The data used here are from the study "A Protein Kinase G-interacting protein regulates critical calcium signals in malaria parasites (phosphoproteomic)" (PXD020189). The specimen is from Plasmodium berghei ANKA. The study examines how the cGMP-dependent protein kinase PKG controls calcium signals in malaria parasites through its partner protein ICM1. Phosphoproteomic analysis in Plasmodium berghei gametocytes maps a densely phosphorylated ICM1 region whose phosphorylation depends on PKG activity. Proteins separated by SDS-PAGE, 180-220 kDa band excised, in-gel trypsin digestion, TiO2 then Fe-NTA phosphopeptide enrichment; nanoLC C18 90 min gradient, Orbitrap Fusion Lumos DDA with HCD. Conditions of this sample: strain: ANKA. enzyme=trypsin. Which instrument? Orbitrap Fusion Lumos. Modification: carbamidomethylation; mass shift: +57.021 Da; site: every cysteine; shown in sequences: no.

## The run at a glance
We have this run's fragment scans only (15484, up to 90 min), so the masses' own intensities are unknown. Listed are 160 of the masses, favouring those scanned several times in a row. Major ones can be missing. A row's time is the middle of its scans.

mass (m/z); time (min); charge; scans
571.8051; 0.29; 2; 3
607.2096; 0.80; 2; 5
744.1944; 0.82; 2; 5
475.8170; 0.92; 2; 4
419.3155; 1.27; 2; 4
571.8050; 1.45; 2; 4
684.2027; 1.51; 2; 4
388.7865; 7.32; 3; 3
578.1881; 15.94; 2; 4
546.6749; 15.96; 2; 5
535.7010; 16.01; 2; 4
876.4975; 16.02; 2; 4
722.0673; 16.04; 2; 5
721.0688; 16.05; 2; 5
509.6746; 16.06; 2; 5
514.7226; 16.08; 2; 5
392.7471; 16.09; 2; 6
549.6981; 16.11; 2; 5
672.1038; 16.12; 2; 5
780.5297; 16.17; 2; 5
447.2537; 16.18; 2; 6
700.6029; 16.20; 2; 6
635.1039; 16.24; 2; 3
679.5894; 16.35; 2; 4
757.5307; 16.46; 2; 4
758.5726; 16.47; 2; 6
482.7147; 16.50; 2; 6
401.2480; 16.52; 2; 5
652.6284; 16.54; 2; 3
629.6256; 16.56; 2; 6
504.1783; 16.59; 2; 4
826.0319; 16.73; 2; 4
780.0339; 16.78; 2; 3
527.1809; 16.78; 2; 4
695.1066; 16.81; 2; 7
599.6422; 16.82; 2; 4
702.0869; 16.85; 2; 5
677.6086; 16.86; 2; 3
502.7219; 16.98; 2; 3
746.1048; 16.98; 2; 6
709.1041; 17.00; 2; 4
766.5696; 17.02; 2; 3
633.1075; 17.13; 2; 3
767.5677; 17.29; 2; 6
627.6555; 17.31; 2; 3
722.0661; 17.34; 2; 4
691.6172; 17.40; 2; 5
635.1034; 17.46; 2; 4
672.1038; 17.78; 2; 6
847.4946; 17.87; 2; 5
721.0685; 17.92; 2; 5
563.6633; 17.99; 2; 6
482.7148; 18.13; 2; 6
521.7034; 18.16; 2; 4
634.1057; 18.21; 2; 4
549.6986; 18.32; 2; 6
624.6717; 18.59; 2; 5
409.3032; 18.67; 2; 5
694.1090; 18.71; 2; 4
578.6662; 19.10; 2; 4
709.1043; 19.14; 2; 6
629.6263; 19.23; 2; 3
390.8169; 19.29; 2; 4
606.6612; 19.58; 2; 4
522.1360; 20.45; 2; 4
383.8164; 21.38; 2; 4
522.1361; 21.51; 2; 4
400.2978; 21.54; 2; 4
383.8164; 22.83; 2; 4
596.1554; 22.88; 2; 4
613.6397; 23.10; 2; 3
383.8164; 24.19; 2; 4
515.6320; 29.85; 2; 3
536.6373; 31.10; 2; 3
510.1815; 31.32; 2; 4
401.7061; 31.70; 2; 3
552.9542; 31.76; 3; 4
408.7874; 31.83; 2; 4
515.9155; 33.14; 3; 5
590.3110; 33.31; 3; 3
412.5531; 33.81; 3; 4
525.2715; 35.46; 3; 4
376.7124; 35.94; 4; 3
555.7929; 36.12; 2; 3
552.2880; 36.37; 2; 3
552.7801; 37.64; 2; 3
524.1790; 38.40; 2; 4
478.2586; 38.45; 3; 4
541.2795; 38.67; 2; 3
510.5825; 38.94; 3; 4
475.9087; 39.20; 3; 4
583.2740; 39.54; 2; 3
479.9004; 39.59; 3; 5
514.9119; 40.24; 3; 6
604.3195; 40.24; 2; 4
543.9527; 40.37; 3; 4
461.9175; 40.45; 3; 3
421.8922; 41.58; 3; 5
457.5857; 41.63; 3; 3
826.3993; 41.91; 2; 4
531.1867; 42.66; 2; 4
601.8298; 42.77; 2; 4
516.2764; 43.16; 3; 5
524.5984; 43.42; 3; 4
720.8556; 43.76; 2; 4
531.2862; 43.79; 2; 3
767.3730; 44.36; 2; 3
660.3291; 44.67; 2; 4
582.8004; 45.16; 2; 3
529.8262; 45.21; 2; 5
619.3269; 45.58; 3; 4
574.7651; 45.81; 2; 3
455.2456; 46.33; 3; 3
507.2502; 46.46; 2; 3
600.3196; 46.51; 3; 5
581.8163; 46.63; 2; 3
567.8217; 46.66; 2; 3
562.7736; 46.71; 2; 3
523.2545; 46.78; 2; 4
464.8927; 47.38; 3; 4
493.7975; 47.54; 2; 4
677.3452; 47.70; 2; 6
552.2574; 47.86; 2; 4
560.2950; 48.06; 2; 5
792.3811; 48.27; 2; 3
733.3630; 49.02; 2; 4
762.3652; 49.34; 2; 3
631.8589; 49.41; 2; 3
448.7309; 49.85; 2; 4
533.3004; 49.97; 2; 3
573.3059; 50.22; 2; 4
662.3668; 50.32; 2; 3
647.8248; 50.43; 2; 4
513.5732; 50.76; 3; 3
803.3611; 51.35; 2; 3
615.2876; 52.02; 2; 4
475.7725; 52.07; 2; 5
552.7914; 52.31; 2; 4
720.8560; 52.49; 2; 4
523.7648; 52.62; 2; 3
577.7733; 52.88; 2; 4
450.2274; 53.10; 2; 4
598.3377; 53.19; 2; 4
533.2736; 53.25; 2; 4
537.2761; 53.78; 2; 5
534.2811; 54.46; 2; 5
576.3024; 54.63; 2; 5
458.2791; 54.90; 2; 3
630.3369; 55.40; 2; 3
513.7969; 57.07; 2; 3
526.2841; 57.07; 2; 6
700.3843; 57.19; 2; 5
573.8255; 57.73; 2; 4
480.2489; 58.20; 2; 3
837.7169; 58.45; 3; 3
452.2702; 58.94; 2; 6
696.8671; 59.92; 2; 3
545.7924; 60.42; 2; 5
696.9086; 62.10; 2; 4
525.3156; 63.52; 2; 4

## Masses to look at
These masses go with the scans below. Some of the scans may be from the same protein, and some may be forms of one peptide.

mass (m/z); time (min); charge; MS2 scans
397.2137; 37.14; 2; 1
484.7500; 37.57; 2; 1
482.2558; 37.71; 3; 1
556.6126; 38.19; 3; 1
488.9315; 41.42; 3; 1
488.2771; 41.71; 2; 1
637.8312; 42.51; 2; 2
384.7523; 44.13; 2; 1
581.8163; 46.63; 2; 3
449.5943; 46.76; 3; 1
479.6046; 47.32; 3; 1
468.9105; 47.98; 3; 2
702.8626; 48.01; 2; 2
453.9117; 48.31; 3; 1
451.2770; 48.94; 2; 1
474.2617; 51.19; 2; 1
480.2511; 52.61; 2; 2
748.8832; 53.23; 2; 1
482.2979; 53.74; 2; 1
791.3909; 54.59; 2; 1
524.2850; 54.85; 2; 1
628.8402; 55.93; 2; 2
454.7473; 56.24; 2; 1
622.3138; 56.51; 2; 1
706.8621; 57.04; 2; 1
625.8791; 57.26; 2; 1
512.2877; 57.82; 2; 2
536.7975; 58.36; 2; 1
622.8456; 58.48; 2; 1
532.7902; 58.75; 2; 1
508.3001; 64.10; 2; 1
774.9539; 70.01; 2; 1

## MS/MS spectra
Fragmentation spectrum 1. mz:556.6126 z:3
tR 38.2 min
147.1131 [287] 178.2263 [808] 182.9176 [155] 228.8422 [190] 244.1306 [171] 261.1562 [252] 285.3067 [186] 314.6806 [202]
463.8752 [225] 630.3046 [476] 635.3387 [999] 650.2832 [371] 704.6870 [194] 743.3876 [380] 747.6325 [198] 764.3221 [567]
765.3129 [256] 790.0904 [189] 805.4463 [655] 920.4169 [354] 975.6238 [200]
Peak identities: 147.1131 (y1), 261.1562 (y2), 635.3387 (y6), 805.4463 (y8), 244.1306 (b2), 650.2832 (b5), 764.3221 (b6), 920.4169 (b8)
Peptide: KDQYDNVGISTSVNK (near certain)

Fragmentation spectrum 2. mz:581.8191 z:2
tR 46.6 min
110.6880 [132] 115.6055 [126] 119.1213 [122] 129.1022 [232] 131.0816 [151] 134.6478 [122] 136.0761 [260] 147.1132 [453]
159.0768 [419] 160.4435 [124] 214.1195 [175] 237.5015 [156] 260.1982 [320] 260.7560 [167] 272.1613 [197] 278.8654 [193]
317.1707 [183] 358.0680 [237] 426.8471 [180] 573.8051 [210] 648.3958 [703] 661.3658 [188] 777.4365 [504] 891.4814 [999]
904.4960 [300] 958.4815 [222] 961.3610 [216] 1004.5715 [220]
Peak identities: 147.1132 (y1), 260.1982 (y2), 648.3958 (y6), 777.4365 (y7), 891.4814 (y8), 1004.5715 (y9), 159.0768 (b2), 272.1613 (b3), 129.1022 (y1-18), 131.0816 (a2)
Peptide: TGLNESTSILK (near certain)

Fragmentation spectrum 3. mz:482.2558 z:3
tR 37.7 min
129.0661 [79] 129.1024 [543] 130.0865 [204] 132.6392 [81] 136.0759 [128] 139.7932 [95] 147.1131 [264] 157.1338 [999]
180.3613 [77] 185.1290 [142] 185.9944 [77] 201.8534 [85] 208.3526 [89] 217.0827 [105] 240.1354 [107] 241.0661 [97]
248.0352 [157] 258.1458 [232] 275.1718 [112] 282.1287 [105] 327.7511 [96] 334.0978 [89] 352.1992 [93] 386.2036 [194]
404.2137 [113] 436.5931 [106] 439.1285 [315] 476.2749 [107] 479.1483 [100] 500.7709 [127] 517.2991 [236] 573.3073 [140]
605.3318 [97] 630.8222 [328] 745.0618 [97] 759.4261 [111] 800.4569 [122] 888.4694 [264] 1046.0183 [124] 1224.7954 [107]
Peak identities: 147.1131 (y1), 275.1718 (y2), 404.2137 (y3), 517.2991 (y4), 759.4261 (y6), 888.4694 (y7), 573.3073 (y9^2), 630.8222 (y10^2), 185.1290 (b2), 129.1024 (y1-18), 130.0865 (y1-17), 258.1458 (y2-17), 386.2036 (y3-18), 157.1338 (a2)
Peptide: AIDEKEELIEQK (near certain)

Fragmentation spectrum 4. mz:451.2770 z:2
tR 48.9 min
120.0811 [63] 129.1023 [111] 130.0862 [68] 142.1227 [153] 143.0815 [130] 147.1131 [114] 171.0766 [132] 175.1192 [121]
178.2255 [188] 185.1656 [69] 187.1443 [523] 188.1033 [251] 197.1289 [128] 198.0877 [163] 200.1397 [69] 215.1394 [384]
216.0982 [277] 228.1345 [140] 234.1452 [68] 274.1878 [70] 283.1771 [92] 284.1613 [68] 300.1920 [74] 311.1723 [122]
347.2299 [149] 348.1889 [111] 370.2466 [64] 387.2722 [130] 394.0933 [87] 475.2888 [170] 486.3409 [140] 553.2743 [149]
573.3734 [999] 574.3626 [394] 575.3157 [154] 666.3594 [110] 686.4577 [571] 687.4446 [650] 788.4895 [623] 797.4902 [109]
Peak identities: 175.1192 (y1), 274.1878 (y2), 387.2722 (y3), 486.3409 (y4), 573.3734 (y5), 686.4577 (y6), 216.0982 (b2), 370.2466 (y3-17), 198.0877 (b2-18), 311.1723 (b3-18), 188.1033 (a2), 300.1920 (internal ISV)
Peptide: NTISVLVR (near certain)
Apparently also in the isolation window: ITIVQSLK [z=2] - 147.1131 (y1), 215.1394 (b2), 347.2299 (y3), 475.2888 (y4), 687.4446 (y6), 788.4895 (y7)

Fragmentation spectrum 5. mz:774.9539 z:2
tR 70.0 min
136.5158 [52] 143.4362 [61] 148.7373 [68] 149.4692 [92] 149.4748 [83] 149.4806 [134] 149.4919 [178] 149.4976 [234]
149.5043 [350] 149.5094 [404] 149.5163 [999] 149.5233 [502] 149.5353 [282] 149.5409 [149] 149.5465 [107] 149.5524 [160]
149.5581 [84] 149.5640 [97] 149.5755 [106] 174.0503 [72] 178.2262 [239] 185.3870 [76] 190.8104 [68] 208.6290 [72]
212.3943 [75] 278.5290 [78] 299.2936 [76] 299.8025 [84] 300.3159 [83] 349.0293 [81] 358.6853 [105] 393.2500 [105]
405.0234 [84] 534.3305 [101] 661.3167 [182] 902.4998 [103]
Peak identities: 661.3167 (y6), 902.4998 (y8), 534.3305 (b5)
Peptide: (pyro)-QPIVIILKPSDTNK (toss-up)

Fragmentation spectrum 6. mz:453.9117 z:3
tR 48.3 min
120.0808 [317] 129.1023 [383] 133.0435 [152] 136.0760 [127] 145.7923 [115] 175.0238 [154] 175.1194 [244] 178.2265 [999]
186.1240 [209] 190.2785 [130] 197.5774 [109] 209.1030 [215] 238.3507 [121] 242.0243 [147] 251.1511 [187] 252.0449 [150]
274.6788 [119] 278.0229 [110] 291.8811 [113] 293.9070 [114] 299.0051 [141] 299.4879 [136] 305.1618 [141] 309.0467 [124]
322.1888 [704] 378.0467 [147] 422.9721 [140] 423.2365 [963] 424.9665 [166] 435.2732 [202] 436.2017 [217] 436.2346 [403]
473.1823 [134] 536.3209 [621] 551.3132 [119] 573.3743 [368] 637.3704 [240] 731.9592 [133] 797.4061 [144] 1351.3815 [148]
Peak identities: 175.1194 (y1), 423.2365 (y3), 536.3209 (y4), 637.3704 (y5), 797.4061 (y6), 322.1888 (b3), 435.2732 (b4), 305.1618 (y2-17), 120.0808 (imm. F), 133.0435 (imm. C(cam))
Peptide: IAHIQCTLTFR (near certain)

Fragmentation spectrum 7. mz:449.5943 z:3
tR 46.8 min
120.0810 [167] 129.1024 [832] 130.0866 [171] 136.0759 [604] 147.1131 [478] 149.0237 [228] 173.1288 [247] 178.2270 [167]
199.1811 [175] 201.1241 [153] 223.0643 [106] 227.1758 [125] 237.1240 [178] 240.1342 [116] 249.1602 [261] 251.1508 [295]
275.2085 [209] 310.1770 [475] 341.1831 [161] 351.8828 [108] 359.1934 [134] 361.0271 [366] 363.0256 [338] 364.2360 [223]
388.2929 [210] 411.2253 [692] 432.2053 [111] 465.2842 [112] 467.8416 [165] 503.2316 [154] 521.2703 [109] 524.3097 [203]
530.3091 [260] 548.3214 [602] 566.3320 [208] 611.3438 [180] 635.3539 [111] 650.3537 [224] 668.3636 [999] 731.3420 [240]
Peak identities: 147.1131 (y1), 310.1770 (y2), 411.2253 (y3), 524.3097 (y4), 611.3438 (y5), 668.3636 (y6), 227.1758 (b2), 364.2360 (b3), 465.2842 (b4), 566.3320 (b5), 129.1024 (y1-18), 130.0866 (y1-17), 650.3537 (y6-18), 548.3214 (b5-18), 199.1811 (a2), 173.1288 (internal SI-28), 201.1241 (internal SI), 251.1508 (internal LH), 359.1934 (internal TIGS), 136.0759 (imm. Y)
Peptide: ILHTTIGSITYK (near certain)

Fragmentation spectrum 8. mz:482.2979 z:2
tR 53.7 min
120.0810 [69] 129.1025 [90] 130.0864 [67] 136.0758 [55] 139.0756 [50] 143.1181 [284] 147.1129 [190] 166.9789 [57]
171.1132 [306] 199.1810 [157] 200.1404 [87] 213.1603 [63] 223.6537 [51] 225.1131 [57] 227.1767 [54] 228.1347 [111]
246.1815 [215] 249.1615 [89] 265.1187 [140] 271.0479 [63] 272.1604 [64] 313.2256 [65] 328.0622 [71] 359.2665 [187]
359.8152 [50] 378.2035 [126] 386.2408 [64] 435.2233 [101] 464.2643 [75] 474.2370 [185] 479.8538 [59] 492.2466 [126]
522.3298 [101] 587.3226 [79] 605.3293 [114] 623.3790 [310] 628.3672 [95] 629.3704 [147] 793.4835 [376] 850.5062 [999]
Peak identities: 147.1129 (y1), 246.1815 (y2), 359.2665 (y3), 522.3298 (y4), 623.3790 (y5), 793.4835 (y7), 850.5062 (y8), 171.1132 (b2), 228.1347 (b3), 605.3293 (b6), 129.1025 (y1-18), 130.0864 (y1-17), 587.3226 (b6-18), 143.1181 (a2), 200.1404 (a3), 213.1603 (internal IV), 265.1187 (internal TY), 272.1604 (internal GIT), 378.2035 (internal ITY), 435.2233 (internal GITY), 136.0758 (imm. Y)
Peptide: LGGITYIVK (near certain)

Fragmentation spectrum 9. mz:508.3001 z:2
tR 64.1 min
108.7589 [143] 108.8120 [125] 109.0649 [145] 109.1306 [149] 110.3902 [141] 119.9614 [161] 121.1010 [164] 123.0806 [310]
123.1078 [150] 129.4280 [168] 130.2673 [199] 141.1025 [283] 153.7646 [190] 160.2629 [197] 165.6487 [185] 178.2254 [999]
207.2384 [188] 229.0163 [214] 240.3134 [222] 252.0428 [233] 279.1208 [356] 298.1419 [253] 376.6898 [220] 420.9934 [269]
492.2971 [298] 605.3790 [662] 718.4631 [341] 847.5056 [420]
Peak identities: 492.2971 (y4), 605.3790 (y5), 718.4631 (y6), 847.5056 (y7), 298.1419 (b3), 141.1025 (a2)
Peptide: APEIILGFR (near certain)

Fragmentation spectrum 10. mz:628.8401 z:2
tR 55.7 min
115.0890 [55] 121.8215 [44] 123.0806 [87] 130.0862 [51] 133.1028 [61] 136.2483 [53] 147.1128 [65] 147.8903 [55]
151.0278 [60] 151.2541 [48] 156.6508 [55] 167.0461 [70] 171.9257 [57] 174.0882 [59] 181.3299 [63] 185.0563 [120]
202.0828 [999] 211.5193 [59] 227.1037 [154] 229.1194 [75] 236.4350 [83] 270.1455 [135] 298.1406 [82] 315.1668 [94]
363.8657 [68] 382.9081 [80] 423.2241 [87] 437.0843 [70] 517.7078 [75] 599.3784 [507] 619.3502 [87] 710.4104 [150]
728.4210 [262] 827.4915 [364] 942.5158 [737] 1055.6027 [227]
Peak identities: 147.1128 (y1), 599.3784 (y5), 728.4210 (y6), 827.4915 (y7), 942.5158 (y8), 1055.6027 (y9), 202.0828 (b2), 315.1668 (b3), 130.0862 (y1-17), 710.4104 (y6-18), 185.0563 (b2-17), 298.1406 (b3-17), 174.0882 (a2), 227.1037 (internal EP), 229.1194 (internal ID)
Peptide: SNIDVEPEILK (near certain)

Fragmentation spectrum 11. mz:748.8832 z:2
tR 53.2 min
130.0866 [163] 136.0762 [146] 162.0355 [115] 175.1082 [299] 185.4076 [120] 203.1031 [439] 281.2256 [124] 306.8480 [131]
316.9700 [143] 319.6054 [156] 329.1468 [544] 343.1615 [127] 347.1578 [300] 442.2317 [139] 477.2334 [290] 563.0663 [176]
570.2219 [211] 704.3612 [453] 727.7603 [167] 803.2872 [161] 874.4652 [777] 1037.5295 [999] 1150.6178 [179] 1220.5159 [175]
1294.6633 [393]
Peak identities: 477.2334 (y4), 704.3612 (y6), 874.4652 (y8), 1037.5295 (y9), 1150.6178 (y10), 1294.6633 (y12), 203.1031 (b2), 347.1578 (b4), 130.0866 (y1-17), 329.1468 (b4-18), 442.2317 (b5-18), 175.1082 (a2), 343.1615 (internal IND), 136.0762 (imm. Y)
Peptide: TTGSIYGININDTK (very likely)

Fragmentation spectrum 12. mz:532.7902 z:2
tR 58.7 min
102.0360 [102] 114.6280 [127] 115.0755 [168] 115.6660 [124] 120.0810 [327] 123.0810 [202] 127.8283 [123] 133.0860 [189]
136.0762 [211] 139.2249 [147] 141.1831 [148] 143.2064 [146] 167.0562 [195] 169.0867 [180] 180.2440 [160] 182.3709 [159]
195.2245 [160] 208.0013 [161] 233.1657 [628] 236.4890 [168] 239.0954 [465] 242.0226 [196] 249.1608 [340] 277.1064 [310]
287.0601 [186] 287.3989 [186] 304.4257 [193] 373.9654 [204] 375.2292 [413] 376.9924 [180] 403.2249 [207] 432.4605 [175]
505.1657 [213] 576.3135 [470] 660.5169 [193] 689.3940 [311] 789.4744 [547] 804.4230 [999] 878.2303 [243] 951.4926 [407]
Peak identities: 375.2292 (y3), 576.3135 (y5), 689.3940 (y6), 804.4230 (y7), 951.4926 (y8), 233.1657 (a2), 120.0810 (imm. F)
Peptide: IFDLNSISR (near certain)

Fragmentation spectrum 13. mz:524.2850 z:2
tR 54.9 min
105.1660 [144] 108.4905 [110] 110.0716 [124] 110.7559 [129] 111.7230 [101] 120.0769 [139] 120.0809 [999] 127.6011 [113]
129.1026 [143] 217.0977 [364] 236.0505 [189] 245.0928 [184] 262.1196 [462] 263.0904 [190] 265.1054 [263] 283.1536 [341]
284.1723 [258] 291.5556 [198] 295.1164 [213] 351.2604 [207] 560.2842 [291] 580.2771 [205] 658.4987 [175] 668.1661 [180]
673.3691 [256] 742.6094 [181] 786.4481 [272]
Peak identities: 284.1723 (y2), 560.2842 (y4), 673.3691 (y5), 786.4481 (y6), 262.1196 (b2), 129.1026 (y1-18), 245.0928 (b2-17), 110.0716 (imm. H), 120.0809 (imm. F)
Peptide: FNLLFEHK (near certain)

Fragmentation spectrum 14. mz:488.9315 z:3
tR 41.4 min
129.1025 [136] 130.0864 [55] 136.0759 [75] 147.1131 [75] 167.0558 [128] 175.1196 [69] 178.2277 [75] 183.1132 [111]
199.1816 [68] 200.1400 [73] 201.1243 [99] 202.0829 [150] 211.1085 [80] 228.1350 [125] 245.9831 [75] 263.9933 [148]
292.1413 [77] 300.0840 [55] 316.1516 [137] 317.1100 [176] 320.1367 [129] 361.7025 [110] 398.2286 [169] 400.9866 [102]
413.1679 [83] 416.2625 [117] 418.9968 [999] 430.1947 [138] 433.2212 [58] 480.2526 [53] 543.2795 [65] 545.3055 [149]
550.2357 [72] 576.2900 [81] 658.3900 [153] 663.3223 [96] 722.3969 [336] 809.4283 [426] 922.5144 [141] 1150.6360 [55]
Peak identities: 147.1131 (y1), 722.3969 (y6), 361.7025 (y6^2), 809.4283 (y7), 922.5144 (y8), 1150.6360 (y10), 228.1350 (b2), 430.1947 (b4), 543.2795 (b5), 129.1025 (y1-18), 130.0864 (y1-17), 211.1085 (b2-17), 413.1679 (b4-17), 200.1400 (a2), 316.1516 (internal SDI), 317.1100 (internal NSD), 576.2900 (internal PNNHI)
Peptide: INSDIISPNNHIK (near certain)

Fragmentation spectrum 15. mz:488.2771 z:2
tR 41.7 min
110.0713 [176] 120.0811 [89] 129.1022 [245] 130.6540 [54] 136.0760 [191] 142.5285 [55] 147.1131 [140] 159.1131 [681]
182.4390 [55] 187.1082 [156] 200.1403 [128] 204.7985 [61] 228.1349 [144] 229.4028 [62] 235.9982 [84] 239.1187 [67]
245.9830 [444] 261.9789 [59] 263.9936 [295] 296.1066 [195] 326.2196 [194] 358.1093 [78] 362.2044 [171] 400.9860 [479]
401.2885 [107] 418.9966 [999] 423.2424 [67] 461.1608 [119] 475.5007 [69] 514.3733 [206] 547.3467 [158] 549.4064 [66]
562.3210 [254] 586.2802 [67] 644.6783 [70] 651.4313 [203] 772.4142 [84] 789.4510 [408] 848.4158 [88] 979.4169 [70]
Peak identities: 147.1131 (y1), 362.2044 (y3), 562.3210 (y5), 789.4510 (y7), 187.1082 (b2), 129.1022 (y1-18), 159.1131 (a2)
Peptide: SVNISINTK (very likely)

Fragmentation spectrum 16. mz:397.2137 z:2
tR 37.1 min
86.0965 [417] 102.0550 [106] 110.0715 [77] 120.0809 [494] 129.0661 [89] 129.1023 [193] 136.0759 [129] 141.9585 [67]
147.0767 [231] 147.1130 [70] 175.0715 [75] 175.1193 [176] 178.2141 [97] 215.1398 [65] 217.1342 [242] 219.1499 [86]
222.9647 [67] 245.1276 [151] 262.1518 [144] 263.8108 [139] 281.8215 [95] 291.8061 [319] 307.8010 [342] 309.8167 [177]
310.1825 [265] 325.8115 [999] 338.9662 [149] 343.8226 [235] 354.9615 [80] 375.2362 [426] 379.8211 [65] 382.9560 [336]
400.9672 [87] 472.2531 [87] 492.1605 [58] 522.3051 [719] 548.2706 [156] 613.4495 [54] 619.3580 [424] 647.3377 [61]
Peak identities: 175.1193 (y1), 262.1518 (y2), 375.2362 (y3), 522.3051 (y4), 619.3580 (y5), 310.1825 (y5^2), 175.0715 (b2), 245.1276 (y2-17), 147.0767 (a2), 86.0965 (imm. L/I), 120.0809 (imm. F)
Peptide: SSPFISR (near certain)

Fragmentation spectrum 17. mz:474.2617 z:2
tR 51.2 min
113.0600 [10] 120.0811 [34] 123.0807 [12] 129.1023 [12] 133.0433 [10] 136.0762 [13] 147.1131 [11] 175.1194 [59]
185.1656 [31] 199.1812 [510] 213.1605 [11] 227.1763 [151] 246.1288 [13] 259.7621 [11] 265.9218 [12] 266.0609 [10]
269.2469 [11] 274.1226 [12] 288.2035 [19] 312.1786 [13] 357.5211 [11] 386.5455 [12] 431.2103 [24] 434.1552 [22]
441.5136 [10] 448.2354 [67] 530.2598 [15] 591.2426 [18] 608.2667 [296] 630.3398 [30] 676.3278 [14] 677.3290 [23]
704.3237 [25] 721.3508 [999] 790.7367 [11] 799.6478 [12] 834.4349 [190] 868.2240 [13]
Peak identities: 175.1194 (y1), 288.2035 (y2), 448.2354 (y3), 608.2667 (y4), 721.3508 (y5), 834.4349 (y6), 227.1763 (b2), 431.2103 (y3-17), 591.2426 (y4-17), 704.3237 (y5-17), 199.1812 (a2), 246.1288 (internal LC-28), 274.1226 (internal LC), 434.1552 (internal LCC), 133.0433 (imm. C(cam))
Peptide: IILCCLR (near certain)

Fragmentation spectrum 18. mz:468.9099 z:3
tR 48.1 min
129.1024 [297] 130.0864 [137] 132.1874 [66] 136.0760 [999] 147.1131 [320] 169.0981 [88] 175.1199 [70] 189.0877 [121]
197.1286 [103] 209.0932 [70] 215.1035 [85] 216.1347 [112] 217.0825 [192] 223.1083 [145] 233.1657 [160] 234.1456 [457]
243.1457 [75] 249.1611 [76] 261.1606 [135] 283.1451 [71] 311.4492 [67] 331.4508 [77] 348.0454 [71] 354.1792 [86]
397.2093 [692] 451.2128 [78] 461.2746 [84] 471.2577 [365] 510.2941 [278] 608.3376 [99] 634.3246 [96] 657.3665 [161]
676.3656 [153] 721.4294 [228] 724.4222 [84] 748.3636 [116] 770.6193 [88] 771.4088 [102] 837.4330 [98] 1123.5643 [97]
Peak identities: 147.1131 (y1), 234.1456 (y2), 397.2093 (y3), 510.2941 (y4), 657.3665 (y5), 771.4088 (y6), 243.1457 (b2), 471.2577 (b4), 634.3246 (b5), 748.3636 (b6), 129.1024 (y1-18), 130.0864 (y1-17), 216.1347 (y2-18), 354.1792 (b3-18), 233.1657 (internal FI-28), 261.1606 (internal FI), 136.0760 (imm. Y)
Peptide: NKEVYNFIYSK (near certain)

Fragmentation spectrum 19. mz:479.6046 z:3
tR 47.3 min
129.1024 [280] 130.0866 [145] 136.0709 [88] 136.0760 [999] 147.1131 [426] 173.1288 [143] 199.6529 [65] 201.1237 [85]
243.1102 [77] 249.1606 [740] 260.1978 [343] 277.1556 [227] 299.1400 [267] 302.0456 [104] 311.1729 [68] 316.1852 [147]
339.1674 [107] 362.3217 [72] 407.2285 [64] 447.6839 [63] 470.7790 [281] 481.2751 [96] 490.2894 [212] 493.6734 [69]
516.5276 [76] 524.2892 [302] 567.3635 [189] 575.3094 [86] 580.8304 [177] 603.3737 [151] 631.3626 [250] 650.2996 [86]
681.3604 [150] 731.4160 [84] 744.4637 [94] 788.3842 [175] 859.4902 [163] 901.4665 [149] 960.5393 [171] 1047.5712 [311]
Peak identities: 147.1131 (y1), 260.1978 (y2), 744.4637 (y6), 859.4902 (y7), 960.5393 (y8), 1047.5712 (y9), 524.2892 (y9^2), 580.8304 (y10^2), 277.1556 (b2), 129.1024 (y1-18), 130.0866 (y1-17), 249.1606 (a2), 173.1288 (internal LS-28), 201.1237 (internal LS), 136.0760 (imm. Y)
Peptide: IYLSTDEKNIIK (near certain)

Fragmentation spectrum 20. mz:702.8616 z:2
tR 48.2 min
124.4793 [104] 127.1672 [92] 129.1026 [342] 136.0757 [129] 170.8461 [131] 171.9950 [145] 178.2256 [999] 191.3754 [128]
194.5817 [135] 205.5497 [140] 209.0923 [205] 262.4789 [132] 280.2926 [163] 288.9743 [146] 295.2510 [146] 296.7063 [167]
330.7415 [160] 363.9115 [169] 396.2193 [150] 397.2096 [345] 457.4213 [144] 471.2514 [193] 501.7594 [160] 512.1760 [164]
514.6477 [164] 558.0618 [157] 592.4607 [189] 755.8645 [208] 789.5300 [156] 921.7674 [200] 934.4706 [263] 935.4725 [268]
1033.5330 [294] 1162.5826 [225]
Peak identities: 397.2096 (y3), 934.4706 (y7), 1033.5330 (y8), 1162.5826 (y9), 129.1026 (y1-18), 136.0757 (imm. Y), 935.4725 (y7 isotope)
Peptide: NKEVYNFIYSK (very likely)

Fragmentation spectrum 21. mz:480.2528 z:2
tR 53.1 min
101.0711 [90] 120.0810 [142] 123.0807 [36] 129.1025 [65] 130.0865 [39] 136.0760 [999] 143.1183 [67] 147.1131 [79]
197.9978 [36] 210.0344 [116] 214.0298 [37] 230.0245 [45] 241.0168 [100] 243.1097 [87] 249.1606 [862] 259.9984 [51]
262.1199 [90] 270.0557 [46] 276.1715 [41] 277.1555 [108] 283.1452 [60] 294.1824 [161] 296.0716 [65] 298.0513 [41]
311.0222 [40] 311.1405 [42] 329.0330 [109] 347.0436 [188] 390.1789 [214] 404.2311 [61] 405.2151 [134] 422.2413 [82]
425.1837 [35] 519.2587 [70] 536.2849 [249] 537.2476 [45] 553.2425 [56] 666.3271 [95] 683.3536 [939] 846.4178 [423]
Peak identities: 147.1131 (y1), 294.1824 (y2), 422.2413 (y3), 536.2849 (y4), 683.3536 (y5), 846.4178 (y6), 277.1555 (b2), 666.3271 (b5), 129.1025 (y1-18), 130.0865 (y1-17), 276.1715 (y2-18), 404.2311 (y3-18), 405.2151 (y3-17), 519.2587 (y4-17), 249.1606 (a2), 243.1097 (internal NQ), 262.1199 (internal FN), 283.1452 (internal YF-28), 311.1405 (internal YF), 390.1789 (internal FNQ), 425.1837 (internal YFN), 537.2476 (internal FNQF), 553.2425 (internal YFNQ), 101.0711 (imm. Q), 120.0810 (imm. F), 136.0760 (imm. Y)
Peptide: LYFNQFK (near certain)

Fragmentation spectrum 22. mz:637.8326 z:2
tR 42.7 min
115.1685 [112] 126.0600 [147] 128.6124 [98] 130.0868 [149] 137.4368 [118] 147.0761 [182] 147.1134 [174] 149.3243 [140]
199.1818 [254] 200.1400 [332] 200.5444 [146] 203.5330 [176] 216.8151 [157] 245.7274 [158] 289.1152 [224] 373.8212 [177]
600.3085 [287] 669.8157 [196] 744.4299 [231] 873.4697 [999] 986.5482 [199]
Peak identities: 147.1134 (y1), 744.4299 (y6), 873.4697 (y7), 986.5482 (y8), 289.1152 (b3), 130.0868 (y1-17), 147.0761 (a2)
Peptide: SSNIEEQIQVK (very likely)

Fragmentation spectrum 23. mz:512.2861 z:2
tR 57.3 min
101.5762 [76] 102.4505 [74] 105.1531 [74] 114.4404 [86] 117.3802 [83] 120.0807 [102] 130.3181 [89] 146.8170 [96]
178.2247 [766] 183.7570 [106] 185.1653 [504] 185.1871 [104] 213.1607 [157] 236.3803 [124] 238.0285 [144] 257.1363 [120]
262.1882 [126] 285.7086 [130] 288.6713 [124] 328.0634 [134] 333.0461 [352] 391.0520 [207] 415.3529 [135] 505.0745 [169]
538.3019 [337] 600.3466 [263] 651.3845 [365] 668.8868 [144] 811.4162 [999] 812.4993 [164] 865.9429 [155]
Peak identities: 538.3019 (y4), 651.3845 (y5), 811.4162 (y6), 213.1607 (b2), 185.1653 (a2)
Peptide: VICLSYLR (likely)

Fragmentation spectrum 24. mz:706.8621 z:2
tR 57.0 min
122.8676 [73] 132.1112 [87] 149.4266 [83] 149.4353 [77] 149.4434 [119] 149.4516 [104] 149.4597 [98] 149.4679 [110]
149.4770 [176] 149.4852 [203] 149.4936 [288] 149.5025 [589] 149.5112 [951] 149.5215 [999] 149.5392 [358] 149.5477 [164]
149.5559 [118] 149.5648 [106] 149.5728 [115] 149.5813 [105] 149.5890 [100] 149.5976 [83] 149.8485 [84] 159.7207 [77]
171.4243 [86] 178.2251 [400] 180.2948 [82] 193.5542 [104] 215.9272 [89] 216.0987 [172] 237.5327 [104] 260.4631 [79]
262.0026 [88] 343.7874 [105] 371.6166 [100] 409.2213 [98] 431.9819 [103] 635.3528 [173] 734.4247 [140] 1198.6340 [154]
Peak identities: 635.3528 (y5), 734.4247 (y6), 216.0987 (b2)
Peptide: NTTTNFVFNNIK (very likely)

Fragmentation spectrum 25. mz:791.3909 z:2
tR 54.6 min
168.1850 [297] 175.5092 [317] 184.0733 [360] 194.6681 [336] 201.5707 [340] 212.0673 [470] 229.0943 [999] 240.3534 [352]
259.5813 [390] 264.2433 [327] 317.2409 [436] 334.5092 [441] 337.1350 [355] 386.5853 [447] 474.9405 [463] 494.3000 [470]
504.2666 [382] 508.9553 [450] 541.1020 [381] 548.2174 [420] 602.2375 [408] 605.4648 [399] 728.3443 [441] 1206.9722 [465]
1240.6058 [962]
Peak identities: 494.3000 (y4), 1240.6058 (y11), 229.0943 (b2), 212.0673 (b2-17)
Peptide: NNLSNESTLDFVTK (toss-up)

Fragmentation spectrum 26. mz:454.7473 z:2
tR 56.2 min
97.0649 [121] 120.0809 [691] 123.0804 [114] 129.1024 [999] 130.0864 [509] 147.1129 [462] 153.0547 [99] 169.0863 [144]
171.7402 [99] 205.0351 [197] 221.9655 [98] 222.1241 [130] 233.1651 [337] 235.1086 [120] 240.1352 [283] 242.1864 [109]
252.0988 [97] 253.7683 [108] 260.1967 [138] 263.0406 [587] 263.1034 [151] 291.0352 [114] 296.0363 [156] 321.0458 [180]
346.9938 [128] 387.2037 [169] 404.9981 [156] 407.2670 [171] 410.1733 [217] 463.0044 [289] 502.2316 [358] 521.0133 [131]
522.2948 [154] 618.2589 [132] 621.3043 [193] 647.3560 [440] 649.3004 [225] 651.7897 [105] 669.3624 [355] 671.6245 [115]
Peak identities: 147.1129 (y1), 260.1967 (y2), 407.2670 (y3), 522.2948 (y4), 669.3624 (y5), 240.1352 (b2), 387.2037 (b3), 502.2316 (b4), 649.3004 (b5), 129.1024 (y1-18), 130.0864 (y1-17), 242.1864 (y2-18), 222.1241 (b2-18), 621.3043 (a5), 410.1733 (internal FDF), 120.0809 (imm. F)
Peptide: (pyro)-QKFDFIK (near certain)

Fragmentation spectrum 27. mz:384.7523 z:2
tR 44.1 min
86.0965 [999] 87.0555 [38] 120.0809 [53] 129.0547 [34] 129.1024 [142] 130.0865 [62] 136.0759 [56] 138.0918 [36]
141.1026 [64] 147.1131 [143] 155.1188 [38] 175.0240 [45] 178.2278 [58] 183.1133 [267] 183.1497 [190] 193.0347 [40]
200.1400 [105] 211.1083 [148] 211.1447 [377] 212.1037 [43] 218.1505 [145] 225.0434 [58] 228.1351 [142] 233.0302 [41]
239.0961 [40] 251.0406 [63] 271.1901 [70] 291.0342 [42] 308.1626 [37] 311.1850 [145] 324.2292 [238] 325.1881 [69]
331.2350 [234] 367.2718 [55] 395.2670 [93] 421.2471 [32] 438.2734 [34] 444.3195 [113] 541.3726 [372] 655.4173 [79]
Peak identities: 147.1131 (y1), 218.1505 (y2), 331.2350 (y3), 444.3195 (y4), 541.3726 (y5), 271.1901 (y5^2), 655.4173 (y6), 228.1351 (b2), 325.1881 (b3), 438.2734 (b4), 129.1024 (y1-18), 130.0865 (y1-17), 211.1083 (b2-17), 308.1626 (b3-17), 421.2471 (b4-17), 200.1400 (a2), 183.1497 (internal PL-28), 211.1447 (internal PL), 212.1037 (internal NP), 324.2292 (internal PLL), 395.2670 (internal PLLA), 86.0965 (imm. L/I), 87.0555 (imm. N)
Peptide: INPLLAK (near certain)

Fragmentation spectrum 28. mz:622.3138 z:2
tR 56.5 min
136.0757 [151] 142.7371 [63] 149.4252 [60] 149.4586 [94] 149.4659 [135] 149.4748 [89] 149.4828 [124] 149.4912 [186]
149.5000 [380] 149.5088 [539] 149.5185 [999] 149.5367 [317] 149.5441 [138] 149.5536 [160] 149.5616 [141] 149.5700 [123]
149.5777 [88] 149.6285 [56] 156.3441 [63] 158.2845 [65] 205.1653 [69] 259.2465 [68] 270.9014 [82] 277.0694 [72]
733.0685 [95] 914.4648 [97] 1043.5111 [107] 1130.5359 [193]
Peak identities: 914.4648 (y8), 1043.5111 (y9), 1130.5359 (y10)
Peptide: ISESFFEASVK (very likely)

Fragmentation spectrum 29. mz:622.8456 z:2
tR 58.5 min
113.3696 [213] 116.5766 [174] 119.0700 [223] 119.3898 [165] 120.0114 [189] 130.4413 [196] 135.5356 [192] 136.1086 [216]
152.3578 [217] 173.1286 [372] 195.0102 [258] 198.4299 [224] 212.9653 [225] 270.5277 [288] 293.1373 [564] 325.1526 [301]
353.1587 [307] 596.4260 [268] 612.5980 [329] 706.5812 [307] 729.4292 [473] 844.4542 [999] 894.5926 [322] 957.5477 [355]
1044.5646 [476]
Peak identities: 729.4292 (y6), 844.4542 (y7), 957.5477 (y8), 1044.5646 (y9), 173.1286 (a2)
Peptide: LSSIDEALQIR (very likely)

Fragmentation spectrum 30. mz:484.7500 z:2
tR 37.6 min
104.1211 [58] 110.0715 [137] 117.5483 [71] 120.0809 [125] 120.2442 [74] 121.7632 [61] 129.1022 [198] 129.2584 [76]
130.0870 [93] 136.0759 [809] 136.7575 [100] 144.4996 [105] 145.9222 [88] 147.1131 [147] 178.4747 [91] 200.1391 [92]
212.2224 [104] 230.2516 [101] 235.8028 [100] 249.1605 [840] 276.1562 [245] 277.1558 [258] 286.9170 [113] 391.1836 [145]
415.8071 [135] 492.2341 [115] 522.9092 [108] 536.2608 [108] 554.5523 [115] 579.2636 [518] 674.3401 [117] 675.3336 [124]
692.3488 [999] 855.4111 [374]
Relative to scan 19, this peptide measures about 468.31 Da lighter. Recurring here: that scan's b2 and y1. Shifted by that mass: that scan's y6 to 276.1562 (y2 here), y7 to 391.1836 (y3 here), y8 to 492.2341 (y4 here), y9 to 579.2636 (y5 here).
Peak identities: 147.1131 (y1), 276.1562 (y2), 391.1836 (y3), 492.2341 (y4), 579.2636 (y5), 692.3488 (y6), 855.4111 (y7), 277.1558 (b2), 129.1022 (y1-18), 130.0870 (y1-17), 674.3401 (y6-18), 675.3336 (b6-18), 249.1605 (a2), 136.0759 (imm. Y)
Peptide: IYLSTDEK (near certain)

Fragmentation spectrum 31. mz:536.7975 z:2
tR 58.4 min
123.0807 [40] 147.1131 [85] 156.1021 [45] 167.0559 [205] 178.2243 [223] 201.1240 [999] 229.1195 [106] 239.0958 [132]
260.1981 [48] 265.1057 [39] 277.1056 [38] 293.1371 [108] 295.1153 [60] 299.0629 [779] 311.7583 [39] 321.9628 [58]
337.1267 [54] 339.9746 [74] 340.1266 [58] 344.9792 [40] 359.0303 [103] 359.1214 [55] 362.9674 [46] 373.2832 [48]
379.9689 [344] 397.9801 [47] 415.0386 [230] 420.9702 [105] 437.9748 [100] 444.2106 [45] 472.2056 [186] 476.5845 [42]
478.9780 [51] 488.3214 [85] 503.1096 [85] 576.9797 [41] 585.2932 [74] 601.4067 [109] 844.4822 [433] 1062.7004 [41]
Peak identities: 147.1131 (y1), 260.1981 (y2), 373.2832 (y3), 844.4822 (y7), 229.1195 (b2), 201.1240 (a2), 359.1214 (internal DEN), 472.2056 (internal IDEN)
Peptide: DIDENLLIK (toss-up)

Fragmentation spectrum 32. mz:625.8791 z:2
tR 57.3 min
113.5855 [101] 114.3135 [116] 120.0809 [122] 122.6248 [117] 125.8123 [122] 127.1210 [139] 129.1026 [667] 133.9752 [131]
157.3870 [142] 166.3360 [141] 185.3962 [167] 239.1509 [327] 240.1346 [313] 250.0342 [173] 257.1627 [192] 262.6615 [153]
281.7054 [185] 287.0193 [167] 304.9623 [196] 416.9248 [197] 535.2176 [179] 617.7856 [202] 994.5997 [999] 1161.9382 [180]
Peak identities: 994.5997 (y8), 257.1627 (b2), 129.1026 (y1-18), 239.1509 (b2-18), 240.1346 (b2-17), 120.0809 (imm. F)
Peptide: KQPLLFTIYK (toss-up)

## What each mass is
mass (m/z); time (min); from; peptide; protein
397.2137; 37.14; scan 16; SSPFISR; Uncharacterized protein (A0A509AH36)
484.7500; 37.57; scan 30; IYLSTDEK; Uncharacterized protein (A0A509AH36)
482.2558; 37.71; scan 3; AIDEKEELIEQK; Uncharacterized protein (A0A509AH36)
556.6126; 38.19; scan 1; KDQYDNVGISTSVNK; Transcription elongation factor SPT5 (A0A509ADX6)
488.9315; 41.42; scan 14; INSDIISPNNHIK; Uncharacterized protein (A0A509AH36)
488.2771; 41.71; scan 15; SVNISINTK; CCR4 domain-containing protein 1, putative (A0A509AP47)
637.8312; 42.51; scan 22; SSNIEEQIQVK; Dynamin-like protein, putative (A0A509AS62)
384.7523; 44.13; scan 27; INPLLAK; Uncharacterized protein (A0A509AH36)
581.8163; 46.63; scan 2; TGLNESTSILK; Uncharacterized protein (A0A509AH36)
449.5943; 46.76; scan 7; ILHTTIGSITYK; Transcription elongation factor SPT5 (A0A509ADX6)
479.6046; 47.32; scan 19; IYLSTDEKNIIK; Uncharacterized protein (A0A509AH36)
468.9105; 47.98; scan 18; NKEVYNFIYSK; Uncharacterized protein (A0A509AH36)
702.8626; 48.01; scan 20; NKEVYNFIYSK; Uncharacterized protein (A0A509AH36)
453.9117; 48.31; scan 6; IAHIQCTLTFR; CCR4 domain-containing protein 1, putative (A0A509AP47)
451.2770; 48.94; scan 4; NTISVLVR; T-complex protein 1 subunit delta (A0A509ALA2)
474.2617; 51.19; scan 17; IILCCLR; Uncharacterized protein (A0A509AH36)
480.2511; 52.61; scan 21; LYFNQFK; Uncharacterized protein (A0A509AH36)
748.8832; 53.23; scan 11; TTGSIYGININDTK; Uncharacterized protein (A0A509AH36)
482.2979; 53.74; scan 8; LGGITYIVK; Uncharacterized protein (A0A509AH36)
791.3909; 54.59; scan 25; NNLSNESTLDFVTK (uncertain); Dynamin-like protein, putative (A0A509AS62), if the peptide is right
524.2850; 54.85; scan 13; FNLLFEHK; Uncharacterized protein (A0A509AH36)
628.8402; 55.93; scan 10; SNIDVEPEILK; Uncharacterized protein (A0A509AH36)
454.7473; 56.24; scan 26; (pyro)-QKFDFIK; Uncharacterized protein (A0A509AH36)
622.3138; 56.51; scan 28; ISESFFEASVK; T-complex protein 1 subunit delta (A0A509ALA2)
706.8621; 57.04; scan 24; NTTTNFVFNNIK; CCR4 domain-containing protein 1, putative (A0A509AP47)
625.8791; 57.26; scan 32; KQPLLFTIYK (uncertain); Uncharacterized protein (A0A509AH36), if the peptide is right
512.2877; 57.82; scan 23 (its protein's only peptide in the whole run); VICLSYLR (uncertain); AP2 domain transcription factor, putative (A0A509AIT3), if the peptide is right (rests on one peptide)
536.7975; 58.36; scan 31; DIDENLLIK (uncertain); Uncharacterized protein (A0A509AH36), if the peptide is right
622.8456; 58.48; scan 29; LSSIDEALQIR; Transcription elongation factor SPT5 (A0A509ADX6)
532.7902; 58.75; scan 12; IFDLNSISR; Dynamin-like protein, putative (A0A509AS62)
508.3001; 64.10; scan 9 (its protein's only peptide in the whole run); APEIILGFR; non-specific serine/threonine protein kinase (A0A509AKE9) (rests on one peptide)
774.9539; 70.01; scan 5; (pyro)-QPIVIILKPSDTNK (uncertain); Dynamin-like protein, putative (A0A509AS62), if the peptide is right

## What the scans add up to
- Scans 1, 7 and 29: 3 peptides of Transcription elongation factor SPT5 (PBANKA_0109200, A0A509ADX6). These scans cover residues 340-354, 399-409 and 662-673 of its 1174 residues.
- Scans 2, 3, 8, 10, 11, 13, 14, 16, 17, 18, 19, 20, 21, 26, 27 and 30: 15 peptides of Uncharacterized protein (PBANKA_0307100, A0A509AH36). These scans cover residues 115-125, 149-159, 190-200, 697-703, 889-902, 920-926, 967-973, 1047-1055, 1278-1284, 1628-1635, 1677-1688, 1746-1757, 1770-1776 and 1970-1982 of its 2137 residues. Scans 31 and 32 may belong here too.
- Scans 4 and 28: 2 peptides of T-complex protein 1 subunit delta (PBANKA_1134100, A0A509ALA2). These scans cover residues 122-132 and 374-381 of its 529 residues.
- Scans 6, 15 and 24: 3 peptides of CCR4 domain-containing protein 1, putative (PBANKA_1234300, A0A509AP47). These scans cover residues 318-326, 747-758 and 972-982 of its 1758 residues.
- Scans 12 and 22: 2 peptides of Dynamin-like protein, putative (PBANKA_1434100, A0A509AS62). These scans cover residues 10-18 and 659-669 of its 1141 residues. Scans 5 and 25 may belong here too.